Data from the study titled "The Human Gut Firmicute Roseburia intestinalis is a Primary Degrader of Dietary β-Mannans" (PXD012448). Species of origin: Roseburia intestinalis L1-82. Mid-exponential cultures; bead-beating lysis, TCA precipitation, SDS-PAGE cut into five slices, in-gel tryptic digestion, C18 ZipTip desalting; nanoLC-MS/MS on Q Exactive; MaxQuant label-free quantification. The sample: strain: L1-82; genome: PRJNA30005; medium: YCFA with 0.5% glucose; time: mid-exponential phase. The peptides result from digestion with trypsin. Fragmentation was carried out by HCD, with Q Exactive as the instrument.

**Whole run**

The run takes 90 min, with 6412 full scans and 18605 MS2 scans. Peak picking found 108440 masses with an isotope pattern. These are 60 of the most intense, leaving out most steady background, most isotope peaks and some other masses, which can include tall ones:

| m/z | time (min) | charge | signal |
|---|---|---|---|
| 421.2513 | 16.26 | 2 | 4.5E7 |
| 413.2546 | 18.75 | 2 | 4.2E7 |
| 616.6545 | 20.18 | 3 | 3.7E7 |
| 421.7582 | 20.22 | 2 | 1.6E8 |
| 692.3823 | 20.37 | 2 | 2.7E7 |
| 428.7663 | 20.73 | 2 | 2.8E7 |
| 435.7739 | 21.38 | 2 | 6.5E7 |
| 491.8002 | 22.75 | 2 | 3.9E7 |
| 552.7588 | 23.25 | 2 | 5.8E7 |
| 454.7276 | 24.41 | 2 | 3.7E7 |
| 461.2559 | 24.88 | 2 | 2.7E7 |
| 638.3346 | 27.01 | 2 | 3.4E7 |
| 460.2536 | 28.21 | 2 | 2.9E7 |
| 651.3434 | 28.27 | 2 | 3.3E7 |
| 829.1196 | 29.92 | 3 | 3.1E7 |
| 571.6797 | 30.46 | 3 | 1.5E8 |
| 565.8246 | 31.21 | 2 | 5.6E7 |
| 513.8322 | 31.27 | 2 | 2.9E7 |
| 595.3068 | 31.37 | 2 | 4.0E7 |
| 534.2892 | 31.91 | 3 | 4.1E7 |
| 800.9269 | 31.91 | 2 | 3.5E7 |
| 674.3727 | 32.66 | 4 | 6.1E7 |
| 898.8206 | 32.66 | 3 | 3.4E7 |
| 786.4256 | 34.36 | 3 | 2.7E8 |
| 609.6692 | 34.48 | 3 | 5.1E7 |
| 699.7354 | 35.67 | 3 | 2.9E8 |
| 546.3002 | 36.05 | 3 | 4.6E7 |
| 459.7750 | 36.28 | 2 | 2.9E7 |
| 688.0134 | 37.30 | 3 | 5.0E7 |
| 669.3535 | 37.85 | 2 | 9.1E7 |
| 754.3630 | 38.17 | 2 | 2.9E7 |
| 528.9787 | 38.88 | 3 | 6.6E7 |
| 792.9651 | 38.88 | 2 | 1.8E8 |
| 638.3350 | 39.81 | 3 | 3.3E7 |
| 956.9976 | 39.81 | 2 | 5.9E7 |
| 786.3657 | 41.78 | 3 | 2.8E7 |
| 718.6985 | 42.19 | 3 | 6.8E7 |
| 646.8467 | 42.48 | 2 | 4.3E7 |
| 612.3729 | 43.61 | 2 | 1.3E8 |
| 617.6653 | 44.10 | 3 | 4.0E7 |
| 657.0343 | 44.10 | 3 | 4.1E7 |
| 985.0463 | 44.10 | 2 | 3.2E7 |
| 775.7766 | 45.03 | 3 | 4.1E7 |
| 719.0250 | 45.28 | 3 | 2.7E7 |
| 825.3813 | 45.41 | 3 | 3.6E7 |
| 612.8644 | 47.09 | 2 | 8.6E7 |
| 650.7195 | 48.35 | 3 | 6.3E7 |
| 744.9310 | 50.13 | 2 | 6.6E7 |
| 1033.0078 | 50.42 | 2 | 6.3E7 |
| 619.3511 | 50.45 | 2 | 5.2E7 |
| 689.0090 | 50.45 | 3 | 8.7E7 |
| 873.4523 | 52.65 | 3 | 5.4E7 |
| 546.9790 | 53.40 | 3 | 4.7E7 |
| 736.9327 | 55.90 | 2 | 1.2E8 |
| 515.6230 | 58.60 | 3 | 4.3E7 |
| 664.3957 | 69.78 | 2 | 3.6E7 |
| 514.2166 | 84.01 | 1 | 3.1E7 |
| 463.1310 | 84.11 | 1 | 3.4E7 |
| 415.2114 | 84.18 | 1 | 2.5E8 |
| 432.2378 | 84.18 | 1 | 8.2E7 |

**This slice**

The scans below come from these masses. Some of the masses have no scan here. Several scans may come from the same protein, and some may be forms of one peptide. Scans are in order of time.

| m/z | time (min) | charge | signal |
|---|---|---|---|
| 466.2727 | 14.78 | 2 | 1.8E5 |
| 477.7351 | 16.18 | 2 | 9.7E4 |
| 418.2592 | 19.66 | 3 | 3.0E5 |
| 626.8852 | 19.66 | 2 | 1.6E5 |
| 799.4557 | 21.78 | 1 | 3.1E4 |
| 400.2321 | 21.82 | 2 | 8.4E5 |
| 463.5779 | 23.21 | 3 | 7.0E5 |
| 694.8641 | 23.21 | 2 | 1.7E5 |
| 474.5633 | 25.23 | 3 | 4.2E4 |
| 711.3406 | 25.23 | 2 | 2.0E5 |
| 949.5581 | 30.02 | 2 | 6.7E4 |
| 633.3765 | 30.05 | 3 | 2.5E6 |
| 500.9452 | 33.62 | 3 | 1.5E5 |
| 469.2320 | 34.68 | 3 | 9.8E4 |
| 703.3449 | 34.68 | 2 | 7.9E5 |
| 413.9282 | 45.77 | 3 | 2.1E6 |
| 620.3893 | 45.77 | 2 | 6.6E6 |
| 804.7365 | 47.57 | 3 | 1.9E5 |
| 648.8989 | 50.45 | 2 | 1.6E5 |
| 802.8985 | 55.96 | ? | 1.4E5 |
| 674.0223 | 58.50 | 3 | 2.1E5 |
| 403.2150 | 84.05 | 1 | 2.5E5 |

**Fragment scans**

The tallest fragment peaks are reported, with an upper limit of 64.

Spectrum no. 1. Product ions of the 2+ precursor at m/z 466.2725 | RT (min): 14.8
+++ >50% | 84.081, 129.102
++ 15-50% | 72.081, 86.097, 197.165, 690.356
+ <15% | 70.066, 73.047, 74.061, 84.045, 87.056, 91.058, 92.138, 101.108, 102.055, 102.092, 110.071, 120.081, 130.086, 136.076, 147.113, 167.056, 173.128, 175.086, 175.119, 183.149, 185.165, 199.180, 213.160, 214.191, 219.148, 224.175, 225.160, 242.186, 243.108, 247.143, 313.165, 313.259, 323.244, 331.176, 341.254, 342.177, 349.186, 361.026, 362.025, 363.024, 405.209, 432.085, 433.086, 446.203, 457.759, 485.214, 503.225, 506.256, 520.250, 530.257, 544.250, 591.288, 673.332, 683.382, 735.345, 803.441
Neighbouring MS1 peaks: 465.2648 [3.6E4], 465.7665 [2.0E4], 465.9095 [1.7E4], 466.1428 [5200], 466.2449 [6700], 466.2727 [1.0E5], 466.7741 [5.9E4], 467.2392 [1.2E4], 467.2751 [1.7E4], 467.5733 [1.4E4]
Plausible peptides:
1) KLIC[Carbamidomethyl]EIR (0.50)
Protein: Carboxynorspermidine decarboxylase (nspC, C7GAJ8), if the peptide is right
Assignments:
imm E-H2O 84.045
imm K-NH3 84.081
imm L/I 86.097
a1 101.108
imm E 102.055
y1 175.119
a2 214.191
b2-H2O 224.175
b2-NH3 225.160
b2 242.186
precursor-NH3++ 457.759
y5-NH3 673.332
y5 690.356
y6 803.441

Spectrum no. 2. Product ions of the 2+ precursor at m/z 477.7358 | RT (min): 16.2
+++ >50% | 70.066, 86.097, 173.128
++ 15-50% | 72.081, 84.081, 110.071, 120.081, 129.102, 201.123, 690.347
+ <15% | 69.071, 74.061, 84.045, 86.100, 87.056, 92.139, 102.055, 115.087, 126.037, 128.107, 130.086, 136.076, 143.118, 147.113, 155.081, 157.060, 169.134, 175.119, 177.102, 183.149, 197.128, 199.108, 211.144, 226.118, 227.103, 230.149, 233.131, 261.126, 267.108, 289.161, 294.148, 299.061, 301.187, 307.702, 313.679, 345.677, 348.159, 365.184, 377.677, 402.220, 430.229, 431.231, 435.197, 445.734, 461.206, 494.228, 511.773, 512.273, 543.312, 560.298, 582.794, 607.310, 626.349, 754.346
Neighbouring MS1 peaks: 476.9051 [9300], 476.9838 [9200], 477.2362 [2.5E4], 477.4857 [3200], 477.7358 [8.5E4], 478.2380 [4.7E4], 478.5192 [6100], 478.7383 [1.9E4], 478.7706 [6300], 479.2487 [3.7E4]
Plausible peptides:
1) SIM[Oxidation]IEAM[Oxidation]K (0.99)
Protein: DegV domain-containing protein (RIL182_01630, C7G7Z9)
Assignments:
imm E-H2O 84.045
imm K-NH3 84.081
imm L/I 86.097
imm E 102.055
y1-H2O 129.102
y1-NH3 130.086
y1 147.113
a2 173.128
b2 201.123
y2-CH4SO 230.149
y2 294.148
y3-CH4SO 301.187
y6-CH4SO++ 345.677
b3 348.159
y3 365.184
y6++ 377.677
y4-CH4SO 430.229
precursor-CH4SO++ 445.734
internal-M[Oxidation]IEA 461.206
y4 494.228
y5-CH4SO 543.312
y5 607.310
y6-CH4SO 690.347
y6 754.346

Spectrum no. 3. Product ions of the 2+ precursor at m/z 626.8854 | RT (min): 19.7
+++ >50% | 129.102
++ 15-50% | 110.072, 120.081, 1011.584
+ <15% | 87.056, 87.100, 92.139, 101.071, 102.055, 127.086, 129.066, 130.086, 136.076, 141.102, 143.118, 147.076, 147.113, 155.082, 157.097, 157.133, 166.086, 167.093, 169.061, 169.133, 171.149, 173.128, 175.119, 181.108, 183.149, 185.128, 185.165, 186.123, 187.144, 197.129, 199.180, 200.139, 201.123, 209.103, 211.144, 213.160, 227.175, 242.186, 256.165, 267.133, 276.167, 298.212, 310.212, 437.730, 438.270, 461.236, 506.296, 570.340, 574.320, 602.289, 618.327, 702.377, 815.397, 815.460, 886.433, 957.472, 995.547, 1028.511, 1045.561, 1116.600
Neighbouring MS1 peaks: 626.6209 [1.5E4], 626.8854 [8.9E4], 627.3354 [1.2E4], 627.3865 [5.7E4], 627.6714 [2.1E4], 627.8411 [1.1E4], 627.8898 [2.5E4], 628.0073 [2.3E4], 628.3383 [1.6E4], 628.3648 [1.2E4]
Plausible peptides:
1) LKPVLQIQGEK (0.99)
Protein: DegV domain-containing protein (RIL182_01630, C7G7Z9)
Assignments:
imm Q 101.071
imm E 102.055
y1-H2O 129.102
y1-NH3 130.086
y1 147.113
b2 242.186
y4 461.236
y9++ 506.296
y10++ 570.340
y5 574.320
y6 702.377
y7 815.460
y9 1011.584
Looks chimeric with: ILAAANVNPDTR, 2+, precursor 627.84. Ions: y1 175.119, b2 227.175, y2 276.167, b3 298.212, y5 602.289, y7 815.397, y8 886.433, y9 957.472, y10 1028.511

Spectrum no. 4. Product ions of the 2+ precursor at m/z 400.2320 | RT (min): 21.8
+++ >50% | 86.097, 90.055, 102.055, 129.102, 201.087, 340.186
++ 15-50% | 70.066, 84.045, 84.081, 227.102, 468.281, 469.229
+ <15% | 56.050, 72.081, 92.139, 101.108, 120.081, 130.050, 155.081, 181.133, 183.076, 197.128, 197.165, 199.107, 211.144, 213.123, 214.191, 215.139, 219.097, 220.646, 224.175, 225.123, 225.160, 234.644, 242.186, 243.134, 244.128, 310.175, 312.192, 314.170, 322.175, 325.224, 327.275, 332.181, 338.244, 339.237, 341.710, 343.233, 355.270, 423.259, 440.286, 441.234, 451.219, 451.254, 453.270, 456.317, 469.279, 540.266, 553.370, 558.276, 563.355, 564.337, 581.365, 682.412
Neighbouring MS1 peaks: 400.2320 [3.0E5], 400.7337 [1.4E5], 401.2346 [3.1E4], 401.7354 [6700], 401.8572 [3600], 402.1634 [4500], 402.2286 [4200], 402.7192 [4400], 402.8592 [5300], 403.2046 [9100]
Plausible peptides:
1) KIPELEA (0.99)
Protein: DegV domain-containing protein (RIL182_01630, C7G7Z9)
Assignments:
imm P 70.066
imm E-H2O 84.045
imm K-NH3 84.081
imm L/I 86.097
y1 90.055
a1 101.108
imm E 102.055
internal-PE-CO 199.107
y2-H2O 201.087
internal-IP 211.144
a2 214.191
internal-EL-CO 215.139
y2 219.097
b2-H2O 224.175
internal-EL-H2O 225.123
b2-NH3 225.160
internal-PE 227.102
b4++ 234.644
b2 242.186
internal-EL 243.134
y3-H2O 314.170
internal-IPE-H2O 322.175
y3 332.181
b3 339.237
internal-IPE 340.186
a4 440.286
b4-NH3 451.254
internal-IPEL 453.270
b4 468.281
internal-PELE 469.229
y5-H2O 540.266
a5 553.370
y5 558.276
b5-H2O 563.355
b5-NH3 564.337
b5 581.365

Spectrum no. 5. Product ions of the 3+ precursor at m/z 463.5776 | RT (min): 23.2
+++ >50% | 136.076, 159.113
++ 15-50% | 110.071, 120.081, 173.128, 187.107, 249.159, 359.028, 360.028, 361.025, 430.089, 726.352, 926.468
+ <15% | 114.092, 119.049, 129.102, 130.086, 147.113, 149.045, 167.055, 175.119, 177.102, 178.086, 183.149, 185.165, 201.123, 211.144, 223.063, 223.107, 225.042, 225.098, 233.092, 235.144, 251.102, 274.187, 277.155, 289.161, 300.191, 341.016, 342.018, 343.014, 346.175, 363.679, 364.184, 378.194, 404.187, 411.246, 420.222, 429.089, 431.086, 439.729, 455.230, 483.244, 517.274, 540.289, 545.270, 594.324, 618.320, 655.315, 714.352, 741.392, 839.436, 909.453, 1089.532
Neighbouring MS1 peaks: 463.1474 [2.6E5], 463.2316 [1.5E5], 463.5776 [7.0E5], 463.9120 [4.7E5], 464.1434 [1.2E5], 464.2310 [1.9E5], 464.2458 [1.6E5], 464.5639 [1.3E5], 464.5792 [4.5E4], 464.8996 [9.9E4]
Plausible peptides:
1) SVIYSLADEHVR (0.99)
Protein: Transcriptional regulator, ArsR family (ziaR, C7GFJ5)
Assignments:
imm H 110.071
imm Y 136.076
a2 159.113
internal-SL-CO 173.128
y1 175.119
b2 187.107
internal-SL 201.123
internal-YS-CO 223.107
internal-YS-H2O 233.092
internal-IY-CO 249.159
internal-YS 251.102
y2 274.187
internal-IY 277.155
b3 300.191
internal-IYS-H2O 346.175
y6++ 363.679
internal-IYS 364.184
y3 411.246
y7++ 420.222
y4 540.289
y9++ 545.270
y5 655.315
y6 726.352
y7 839.436
y8 926.468
y9 1089.532

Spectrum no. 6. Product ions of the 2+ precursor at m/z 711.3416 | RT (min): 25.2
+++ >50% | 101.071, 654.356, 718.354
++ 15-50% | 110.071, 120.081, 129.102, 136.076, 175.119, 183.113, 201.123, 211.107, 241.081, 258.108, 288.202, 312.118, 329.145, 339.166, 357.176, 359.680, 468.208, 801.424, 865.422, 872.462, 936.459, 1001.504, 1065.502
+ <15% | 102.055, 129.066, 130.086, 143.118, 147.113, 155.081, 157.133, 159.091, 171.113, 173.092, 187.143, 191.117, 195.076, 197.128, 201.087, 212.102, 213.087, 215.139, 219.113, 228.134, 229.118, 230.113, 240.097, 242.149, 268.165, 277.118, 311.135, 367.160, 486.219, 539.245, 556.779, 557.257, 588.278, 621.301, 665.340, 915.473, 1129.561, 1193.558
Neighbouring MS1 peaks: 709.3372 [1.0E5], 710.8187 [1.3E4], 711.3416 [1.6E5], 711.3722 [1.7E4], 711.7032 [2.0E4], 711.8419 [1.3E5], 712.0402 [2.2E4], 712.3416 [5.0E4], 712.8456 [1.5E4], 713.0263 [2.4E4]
Plausible peptides:
1) EVQEAFPGM[Oxidation]EIR (0.99)
Protein: DegV domain-containing protein (RIL182_01630, C7G7Z9)
Assignments:
imm Q 101.071
a1 102.055
imm F 120.081
internal-PG 155.081
internal-EA-CO 173.092
y1 175.119
internal-AF-CO 191.117
internal-EA 201.087
a2 201.123
b2-H2O 211.107
internal-AF 219.113
internal-VQ 228.134
b2 229.118
internal-QE-CO 230.113
internal-QE-H2O 240.097
internal-QE 258.108
y2 288.202
internal-QEA-H2O 311.135
internal-QEA 329.145
b3-H2O 339.166
b3 357.176
y6++ 359.680
b4-H2O 468.208
b4 486.219
b5-H2O 539.245
b5 557.257
y10-H2O++ 588.278
y5 621.301
y6-CH4SO 654.356
y6 718.354
y7-CH4SO 801.424
y7 865.422
y8-CH4SO 872.462
y8 936.459
y9-CH4SO 1001.504
y9 1065.502
y10-CH4SO 1129.561
y10 1193.558

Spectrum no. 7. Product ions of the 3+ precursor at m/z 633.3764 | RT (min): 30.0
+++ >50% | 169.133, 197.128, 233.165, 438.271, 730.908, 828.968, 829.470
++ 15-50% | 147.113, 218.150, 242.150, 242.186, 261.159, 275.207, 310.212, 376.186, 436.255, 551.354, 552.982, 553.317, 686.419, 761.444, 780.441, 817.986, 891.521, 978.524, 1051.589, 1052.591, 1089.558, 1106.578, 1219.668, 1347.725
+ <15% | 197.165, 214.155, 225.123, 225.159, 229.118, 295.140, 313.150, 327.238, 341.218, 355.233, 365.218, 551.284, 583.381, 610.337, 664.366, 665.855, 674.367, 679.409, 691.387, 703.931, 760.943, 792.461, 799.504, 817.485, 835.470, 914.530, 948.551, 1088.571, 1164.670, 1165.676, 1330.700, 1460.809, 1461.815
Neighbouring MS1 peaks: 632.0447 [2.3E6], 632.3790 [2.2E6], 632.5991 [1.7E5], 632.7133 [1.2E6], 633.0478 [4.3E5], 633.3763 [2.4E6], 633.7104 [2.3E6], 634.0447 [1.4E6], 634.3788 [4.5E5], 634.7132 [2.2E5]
Compared with scan 3, this peptide measures about 645.35 Da heavier. Shared peaks include that scan's b2 and y1. Shifted by that mass, divided by the ion's charge: scan 3's y4 to 1106.578 (y10 here), y5 to 1219.668 (y11 here), y6 to 1347.725 (y12 here), y7 to 1460.809 (y13 here), y9++ to 828.968 (y15++ here).
Plausible peptides:
1) LKPVLQIQGEKLDAFAK (0.99)
Protein: DegV domain-containing protein (RIL182_01630, C7G7Z9)
Assignments:
y1 147.113
y2 218.150
b2-NH3 225.159
b2 242.186
internal-PVL 310.212
internal-VLQ 341.218
internal-LQI 355.233
y3 365.218
y4 436.255
internal-PVLQ 438.271
y5 551.284
internal-PVLQI 551.354
y15+++ 552.982
y15+++ isotope 553.317
y11++ 610.337
y6 664.366
y12-NH3++ 665.855
y12++ 674.367
internal-PVLQIQ 679.409
y13++ 730.908
y14++ 780.441
y7 792.461
y15++ 828.968
y15++ isotope 829.470
y9 978.524
y10-H2O 1088.571
y10-NH3 1089.558
y10 1106.578
y11 1219.668
y12-NH3 1330.700
y12 1347.725
y13 1460.809
y13 isotope 1461.815
Looks chimeric with: IFLDLKLHDIPNTVKK, 3+, precursor 632.04. Ions: b2 261.159, y2 275.207, y6 686.419, y7 799.504, y8 914.530, y9 1051.589, y10 1164.670

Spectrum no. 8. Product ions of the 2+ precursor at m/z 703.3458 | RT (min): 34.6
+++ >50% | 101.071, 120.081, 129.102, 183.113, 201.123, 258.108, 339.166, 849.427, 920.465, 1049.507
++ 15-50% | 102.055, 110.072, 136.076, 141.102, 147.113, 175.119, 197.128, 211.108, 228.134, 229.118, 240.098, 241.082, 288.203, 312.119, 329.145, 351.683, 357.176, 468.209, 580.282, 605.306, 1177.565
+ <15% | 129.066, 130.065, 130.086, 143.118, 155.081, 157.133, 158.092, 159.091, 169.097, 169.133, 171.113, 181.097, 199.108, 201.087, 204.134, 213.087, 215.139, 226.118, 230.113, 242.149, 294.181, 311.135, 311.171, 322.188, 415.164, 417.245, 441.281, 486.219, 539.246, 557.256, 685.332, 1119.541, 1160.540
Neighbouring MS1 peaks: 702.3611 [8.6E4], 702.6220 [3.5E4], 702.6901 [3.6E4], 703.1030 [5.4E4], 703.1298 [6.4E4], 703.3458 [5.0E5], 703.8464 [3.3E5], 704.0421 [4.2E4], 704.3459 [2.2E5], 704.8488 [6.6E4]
Relative to scan 6, the neutral mass is about 15.99 Da lighter. Recurring here: scan 6's b2, b3, b4, b5, y1 and y2. Moved by the same mass, divided by the ion's charge: scan 6's y5 to 605.306, y6++ to 351.683, y7 to 849.427, y8 to 920.465, y9 to 1049.507.
Plausible peptides:
1) EVQEAFPGMEIR (0.99)
Protein: DegV domain-containing protein (RIL182_01630, C7G7Z9)
Assignments:
imm Q 101.071
a1 102.055
imm F 120.081
internal-PG 155.081
y1-NH3 158.092
y1 175.119
internal-EA 201.087
a2 201.123
b2-H2O 211.108
internal-VQ 228.134
b2 229.118
internal-QE-CO 230.113
internal-QE-H2O 240.098
internal-QE 258.108
y2 288.203
internal-QEA-H2O 311.135
internal-QEA 329.145
b3-H2O 339.166
y6++ 351.683
b3 357.176
internal-PGME 415.164
y3 417.245
b4-H2O 468.209
b4 486.219
b5-H2O 539.246
b5 557.256
y10-H2O++ 580.282
y5 605.306
y6-NH3 685.332
y7 849.427
y8 920.465
y9 1049.507
y10-NH3 1160.540
y10 1177.565

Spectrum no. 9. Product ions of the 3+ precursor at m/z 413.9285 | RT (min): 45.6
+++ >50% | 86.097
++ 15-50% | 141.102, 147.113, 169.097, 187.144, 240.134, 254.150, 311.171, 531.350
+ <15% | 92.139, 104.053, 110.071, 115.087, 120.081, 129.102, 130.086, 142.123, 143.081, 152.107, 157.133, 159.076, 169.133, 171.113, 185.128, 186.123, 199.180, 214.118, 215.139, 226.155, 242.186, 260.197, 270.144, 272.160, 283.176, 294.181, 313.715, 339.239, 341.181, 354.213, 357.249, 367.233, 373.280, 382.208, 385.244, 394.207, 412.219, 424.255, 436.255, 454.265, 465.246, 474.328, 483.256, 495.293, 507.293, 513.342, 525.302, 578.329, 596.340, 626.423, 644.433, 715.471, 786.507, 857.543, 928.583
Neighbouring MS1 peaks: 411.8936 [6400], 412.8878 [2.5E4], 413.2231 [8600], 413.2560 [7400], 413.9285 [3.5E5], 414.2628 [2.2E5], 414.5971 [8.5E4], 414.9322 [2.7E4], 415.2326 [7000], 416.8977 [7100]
Plausible peptides:
1) ITPAAAALGTLLK (0.99)
Protein: DegV domain-containing protein (RIL182_01630, C7G7Z9)
Assignments:
imm L/I 86.097
internal-AA-CO 115.087
y1-H2O 129.102
y1-NH3 130.086
internal-PA-CO 141.102
internal-AA 143.081
y1 147.113
internal-AL-CO 157.133
internal-GT 159.076
internal-PA 169.097
internal-LG 171.113
internal-AL 185.128
y3++ 187.144
internal-AAA 214.118
b2 215.139
internal-PAA 240.134
y2-H2O 242.186
internal-LGT-H2O 254.150
y2 260.197
internal-TPA 270.144
internal-LGT 272.160
b3-H2O 294.181
internal-PAAA 311.171
y6-H2O++ 313.715
internal-TPAA 341.181
y3 373.280
internal-PAAAA 382.208
y8-NH3++ 385.244
b5-H2O 436.255
b5 454.265
y4 474.328
internal-PAAAAL 495.293
b6-H2O 507.293
y5-H2O 513.342
b6 525.302
y5 531.350
b7-H2O 578.329
b7 596.340
y6-H2O 626.423
y6 644.433
y7 715.471
y8 786.507
y9 857.543
y10 928.583

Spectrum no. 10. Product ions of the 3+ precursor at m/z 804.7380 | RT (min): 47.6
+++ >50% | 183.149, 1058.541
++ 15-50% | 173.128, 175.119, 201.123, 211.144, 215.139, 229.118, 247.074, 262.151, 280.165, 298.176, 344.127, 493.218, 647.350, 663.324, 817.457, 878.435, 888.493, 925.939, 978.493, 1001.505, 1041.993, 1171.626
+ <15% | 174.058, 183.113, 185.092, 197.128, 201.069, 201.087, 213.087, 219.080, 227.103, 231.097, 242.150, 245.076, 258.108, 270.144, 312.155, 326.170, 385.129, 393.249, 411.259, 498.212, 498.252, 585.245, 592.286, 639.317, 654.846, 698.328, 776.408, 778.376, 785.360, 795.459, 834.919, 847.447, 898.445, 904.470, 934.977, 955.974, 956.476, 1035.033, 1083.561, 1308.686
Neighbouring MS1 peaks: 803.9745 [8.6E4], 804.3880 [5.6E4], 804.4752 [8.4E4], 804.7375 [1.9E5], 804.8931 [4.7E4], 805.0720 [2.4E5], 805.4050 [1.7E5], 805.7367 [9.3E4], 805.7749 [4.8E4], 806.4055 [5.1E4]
Plausible peptides:
1) MDPLSLSISC[Carbamidomethyl]HIGPGALAVAC[Carbamidomethyl]SR (0.99)
Protein: DegV domain-containing protein (RIL182_01630, C7G7Z9)
Assignments:
internal-LS-CO 173.128
y1 175.119
internal-LS-H2O 183.113
internal-PL-CO 183.149
internal-DP-CO 185.092
internal-LS 201.123
internal-PL 211.144
internal-DP 213.087
a2 219.080
internal-GAL 242.150
b2 247.074
y2 262.151
internal-PLS-H2O 280.165
internal-PLS 298.176
internal-DPL 326.170
b3 344.127
internal-SC[Carbamidomethyl]H 385.129
internal-PLSL 411.259
y4 493.218
internal-ISC[Carbamidomethyl]H 498.212
y5 592.286
b6-H2O 639.317
y13++ 654.846
y6 663.324
y7 776.408
y15++ 778.376
y16++ 834.919
y8 847.447
y17++ 878.435
y9 904.470
y18++ 934.977
y19++ 978.493
y20++ 1035.033
y11 1058.541
y21++ 1083.561
y12 1171.626
y13 1308.686

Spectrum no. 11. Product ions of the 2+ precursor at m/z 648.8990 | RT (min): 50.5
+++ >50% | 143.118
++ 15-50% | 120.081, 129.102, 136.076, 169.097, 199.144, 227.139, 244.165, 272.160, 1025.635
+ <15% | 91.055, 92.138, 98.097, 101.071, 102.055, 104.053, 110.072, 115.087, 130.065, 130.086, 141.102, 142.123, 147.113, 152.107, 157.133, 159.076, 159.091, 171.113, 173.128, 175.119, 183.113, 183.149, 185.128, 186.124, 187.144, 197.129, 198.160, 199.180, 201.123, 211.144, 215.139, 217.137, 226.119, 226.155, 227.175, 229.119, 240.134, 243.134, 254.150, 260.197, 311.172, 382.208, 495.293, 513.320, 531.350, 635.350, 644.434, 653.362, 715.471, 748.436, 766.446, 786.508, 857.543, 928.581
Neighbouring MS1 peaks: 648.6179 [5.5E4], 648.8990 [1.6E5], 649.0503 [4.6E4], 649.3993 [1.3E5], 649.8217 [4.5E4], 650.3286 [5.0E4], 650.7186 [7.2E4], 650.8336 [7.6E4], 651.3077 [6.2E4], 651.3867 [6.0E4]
Compared with scan 9, the neutral mass is about 57.02 Da heavier. The peaks in common include scan 9's y1, y2, y5, y6, y7, y8, y9 and y10. Shifted by that mass: scan 9's b2 to 272.160, b7 to 653.362.
Plausible peptides:
1) [Carbamidomethyl]-ITPAAAALGTLLK (0.80)
Protein: DegV domain-containing protein (RIL182_01630, C7G7Z9), if the peptide is right
Assignments:
y1-H2O 129.102
y1-NH3 130.086
internal-PA-CO 141.102
a1 143.118
y1 147.113
internal-AL-CO 157.133
internal-GT 159.076
internal-PA 169.097
b1 171.113
internal-AL 185.128
internal-TL-CO 187.144
internal-TL-H2O 197.129
internal-LL-CO 199.180
internal-TL 215.139
internal-LL 227.175
internal-PAA 240.134
a2 244.165
b2-H2O 254.150
y2 260.197
b2 272.160
internal-PAAA 311.172
internal-PAAAA 382.208
internal-PAAAAL 495.293
y11++ 513.320
y5 531.350
b7-H2O 635.350
y6 644.434
b7 653.362
y7 715.471
b8-H2O 748.436
b8 766.446
y8 786.508
y9 857.543
y10 928.581
y11 1025.635

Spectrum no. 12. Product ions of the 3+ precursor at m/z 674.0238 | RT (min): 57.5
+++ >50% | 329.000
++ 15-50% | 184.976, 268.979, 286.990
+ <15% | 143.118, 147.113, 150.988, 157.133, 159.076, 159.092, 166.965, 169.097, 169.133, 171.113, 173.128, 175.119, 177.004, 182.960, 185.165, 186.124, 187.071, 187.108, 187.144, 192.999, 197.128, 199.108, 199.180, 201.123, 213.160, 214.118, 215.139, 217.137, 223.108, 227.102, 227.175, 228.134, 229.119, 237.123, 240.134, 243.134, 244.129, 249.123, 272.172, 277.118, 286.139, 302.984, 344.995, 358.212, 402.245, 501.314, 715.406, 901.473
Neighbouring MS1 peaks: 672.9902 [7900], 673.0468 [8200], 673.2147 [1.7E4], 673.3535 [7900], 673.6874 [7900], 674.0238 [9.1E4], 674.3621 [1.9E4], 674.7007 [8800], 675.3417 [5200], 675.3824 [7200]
Plausible peptides: unassigned

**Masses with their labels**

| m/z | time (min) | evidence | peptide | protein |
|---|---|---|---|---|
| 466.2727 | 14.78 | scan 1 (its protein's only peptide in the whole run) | KLIC[Carbamidomethyl]EIR (uncertain) | nspC, if the peptide is right (rests on one peptide) |
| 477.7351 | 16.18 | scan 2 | SIM[Oxidation]IEAM[Oxidation]K | DegV domain-containing protein (C7G7Z9) |
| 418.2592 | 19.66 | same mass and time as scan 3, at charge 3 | LKPVLQIQGEK | DegV domain-containing protein (C7G7Z9) |
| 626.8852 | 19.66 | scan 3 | LKPVLQIQGEK | DegV domain-containing protein (C7G7Z9) |
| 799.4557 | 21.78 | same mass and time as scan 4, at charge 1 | KIPELEA | DegV domain-containing protein (C7G7Z9) |
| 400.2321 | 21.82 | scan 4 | KIPELEA | DegV domain-containing protein (C7G7Z9) |
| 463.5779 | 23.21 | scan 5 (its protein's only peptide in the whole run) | SVIYSLADEHVR | ziaR (rests on one peptide) |
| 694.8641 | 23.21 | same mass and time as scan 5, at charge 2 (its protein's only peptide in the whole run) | SVIYSLADEHVR | ziaR (rests on one peptide) |
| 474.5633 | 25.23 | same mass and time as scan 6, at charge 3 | EVQEAFPGM[Oxidation]EIR | DegV domain-containing protein (C7G7Z9) |
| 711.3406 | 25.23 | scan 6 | EVQEAFPGM[Oxidation]EIR | DegV domain-containing protein (C7G7Z9) |
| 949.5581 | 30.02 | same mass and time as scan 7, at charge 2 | LKPVLQIQGEKLDAFAK | DegV domain-containing protein (C7G7Z9) |
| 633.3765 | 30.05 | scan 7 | LKPVLQIQGEKLDAFAK | DegV domain-containing protein (C7G7Z9) |
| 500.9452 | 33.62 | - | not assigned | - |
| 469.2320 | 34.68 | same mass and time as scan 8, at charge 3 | EVQEAFPGMEIR | DegV domain-containing protein (C7G7Z9) |
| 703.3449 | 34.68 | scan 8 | EVQEAFPGMEIR | DegV domain-containing protein (C7G7Z9) |
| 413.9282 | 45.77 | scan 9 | ITPAAAALGTLLK | DegV domain-containing protein (C7G7Z9) |
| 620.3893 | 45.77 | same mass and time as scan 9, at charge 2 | ITPAAAALGTLLK | DegV domain-containing protein (C7G7Z9) |
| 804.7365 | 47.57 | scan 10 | MDPLSLSISC[Carbamidomethyl]HIGPGALAVAC[Carbamidomethyl]SR | DegV domain-containing protein (C7G7Z9) |
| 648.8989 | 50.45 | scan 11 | [Carbamidomethyl]-ITPAAAALGTLLK (uncertain) | DegV domain-containing protein (C7G7Z9), if the peptide is right |
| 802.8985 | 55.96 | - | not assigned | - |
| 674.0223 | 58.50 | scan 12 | not assigned | - |
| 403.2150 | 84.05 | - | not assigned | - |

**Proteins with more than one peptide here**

- Scans 2, 3, 4, 6, 7, 8, 9 and 10: 7 peptides of DegV domain-containing protein (RIL182_01630, C7G7Z9). These scans cover residues 171-200, 209-216 and 250-291 of its 291 residues. Scan 11 may belong here too.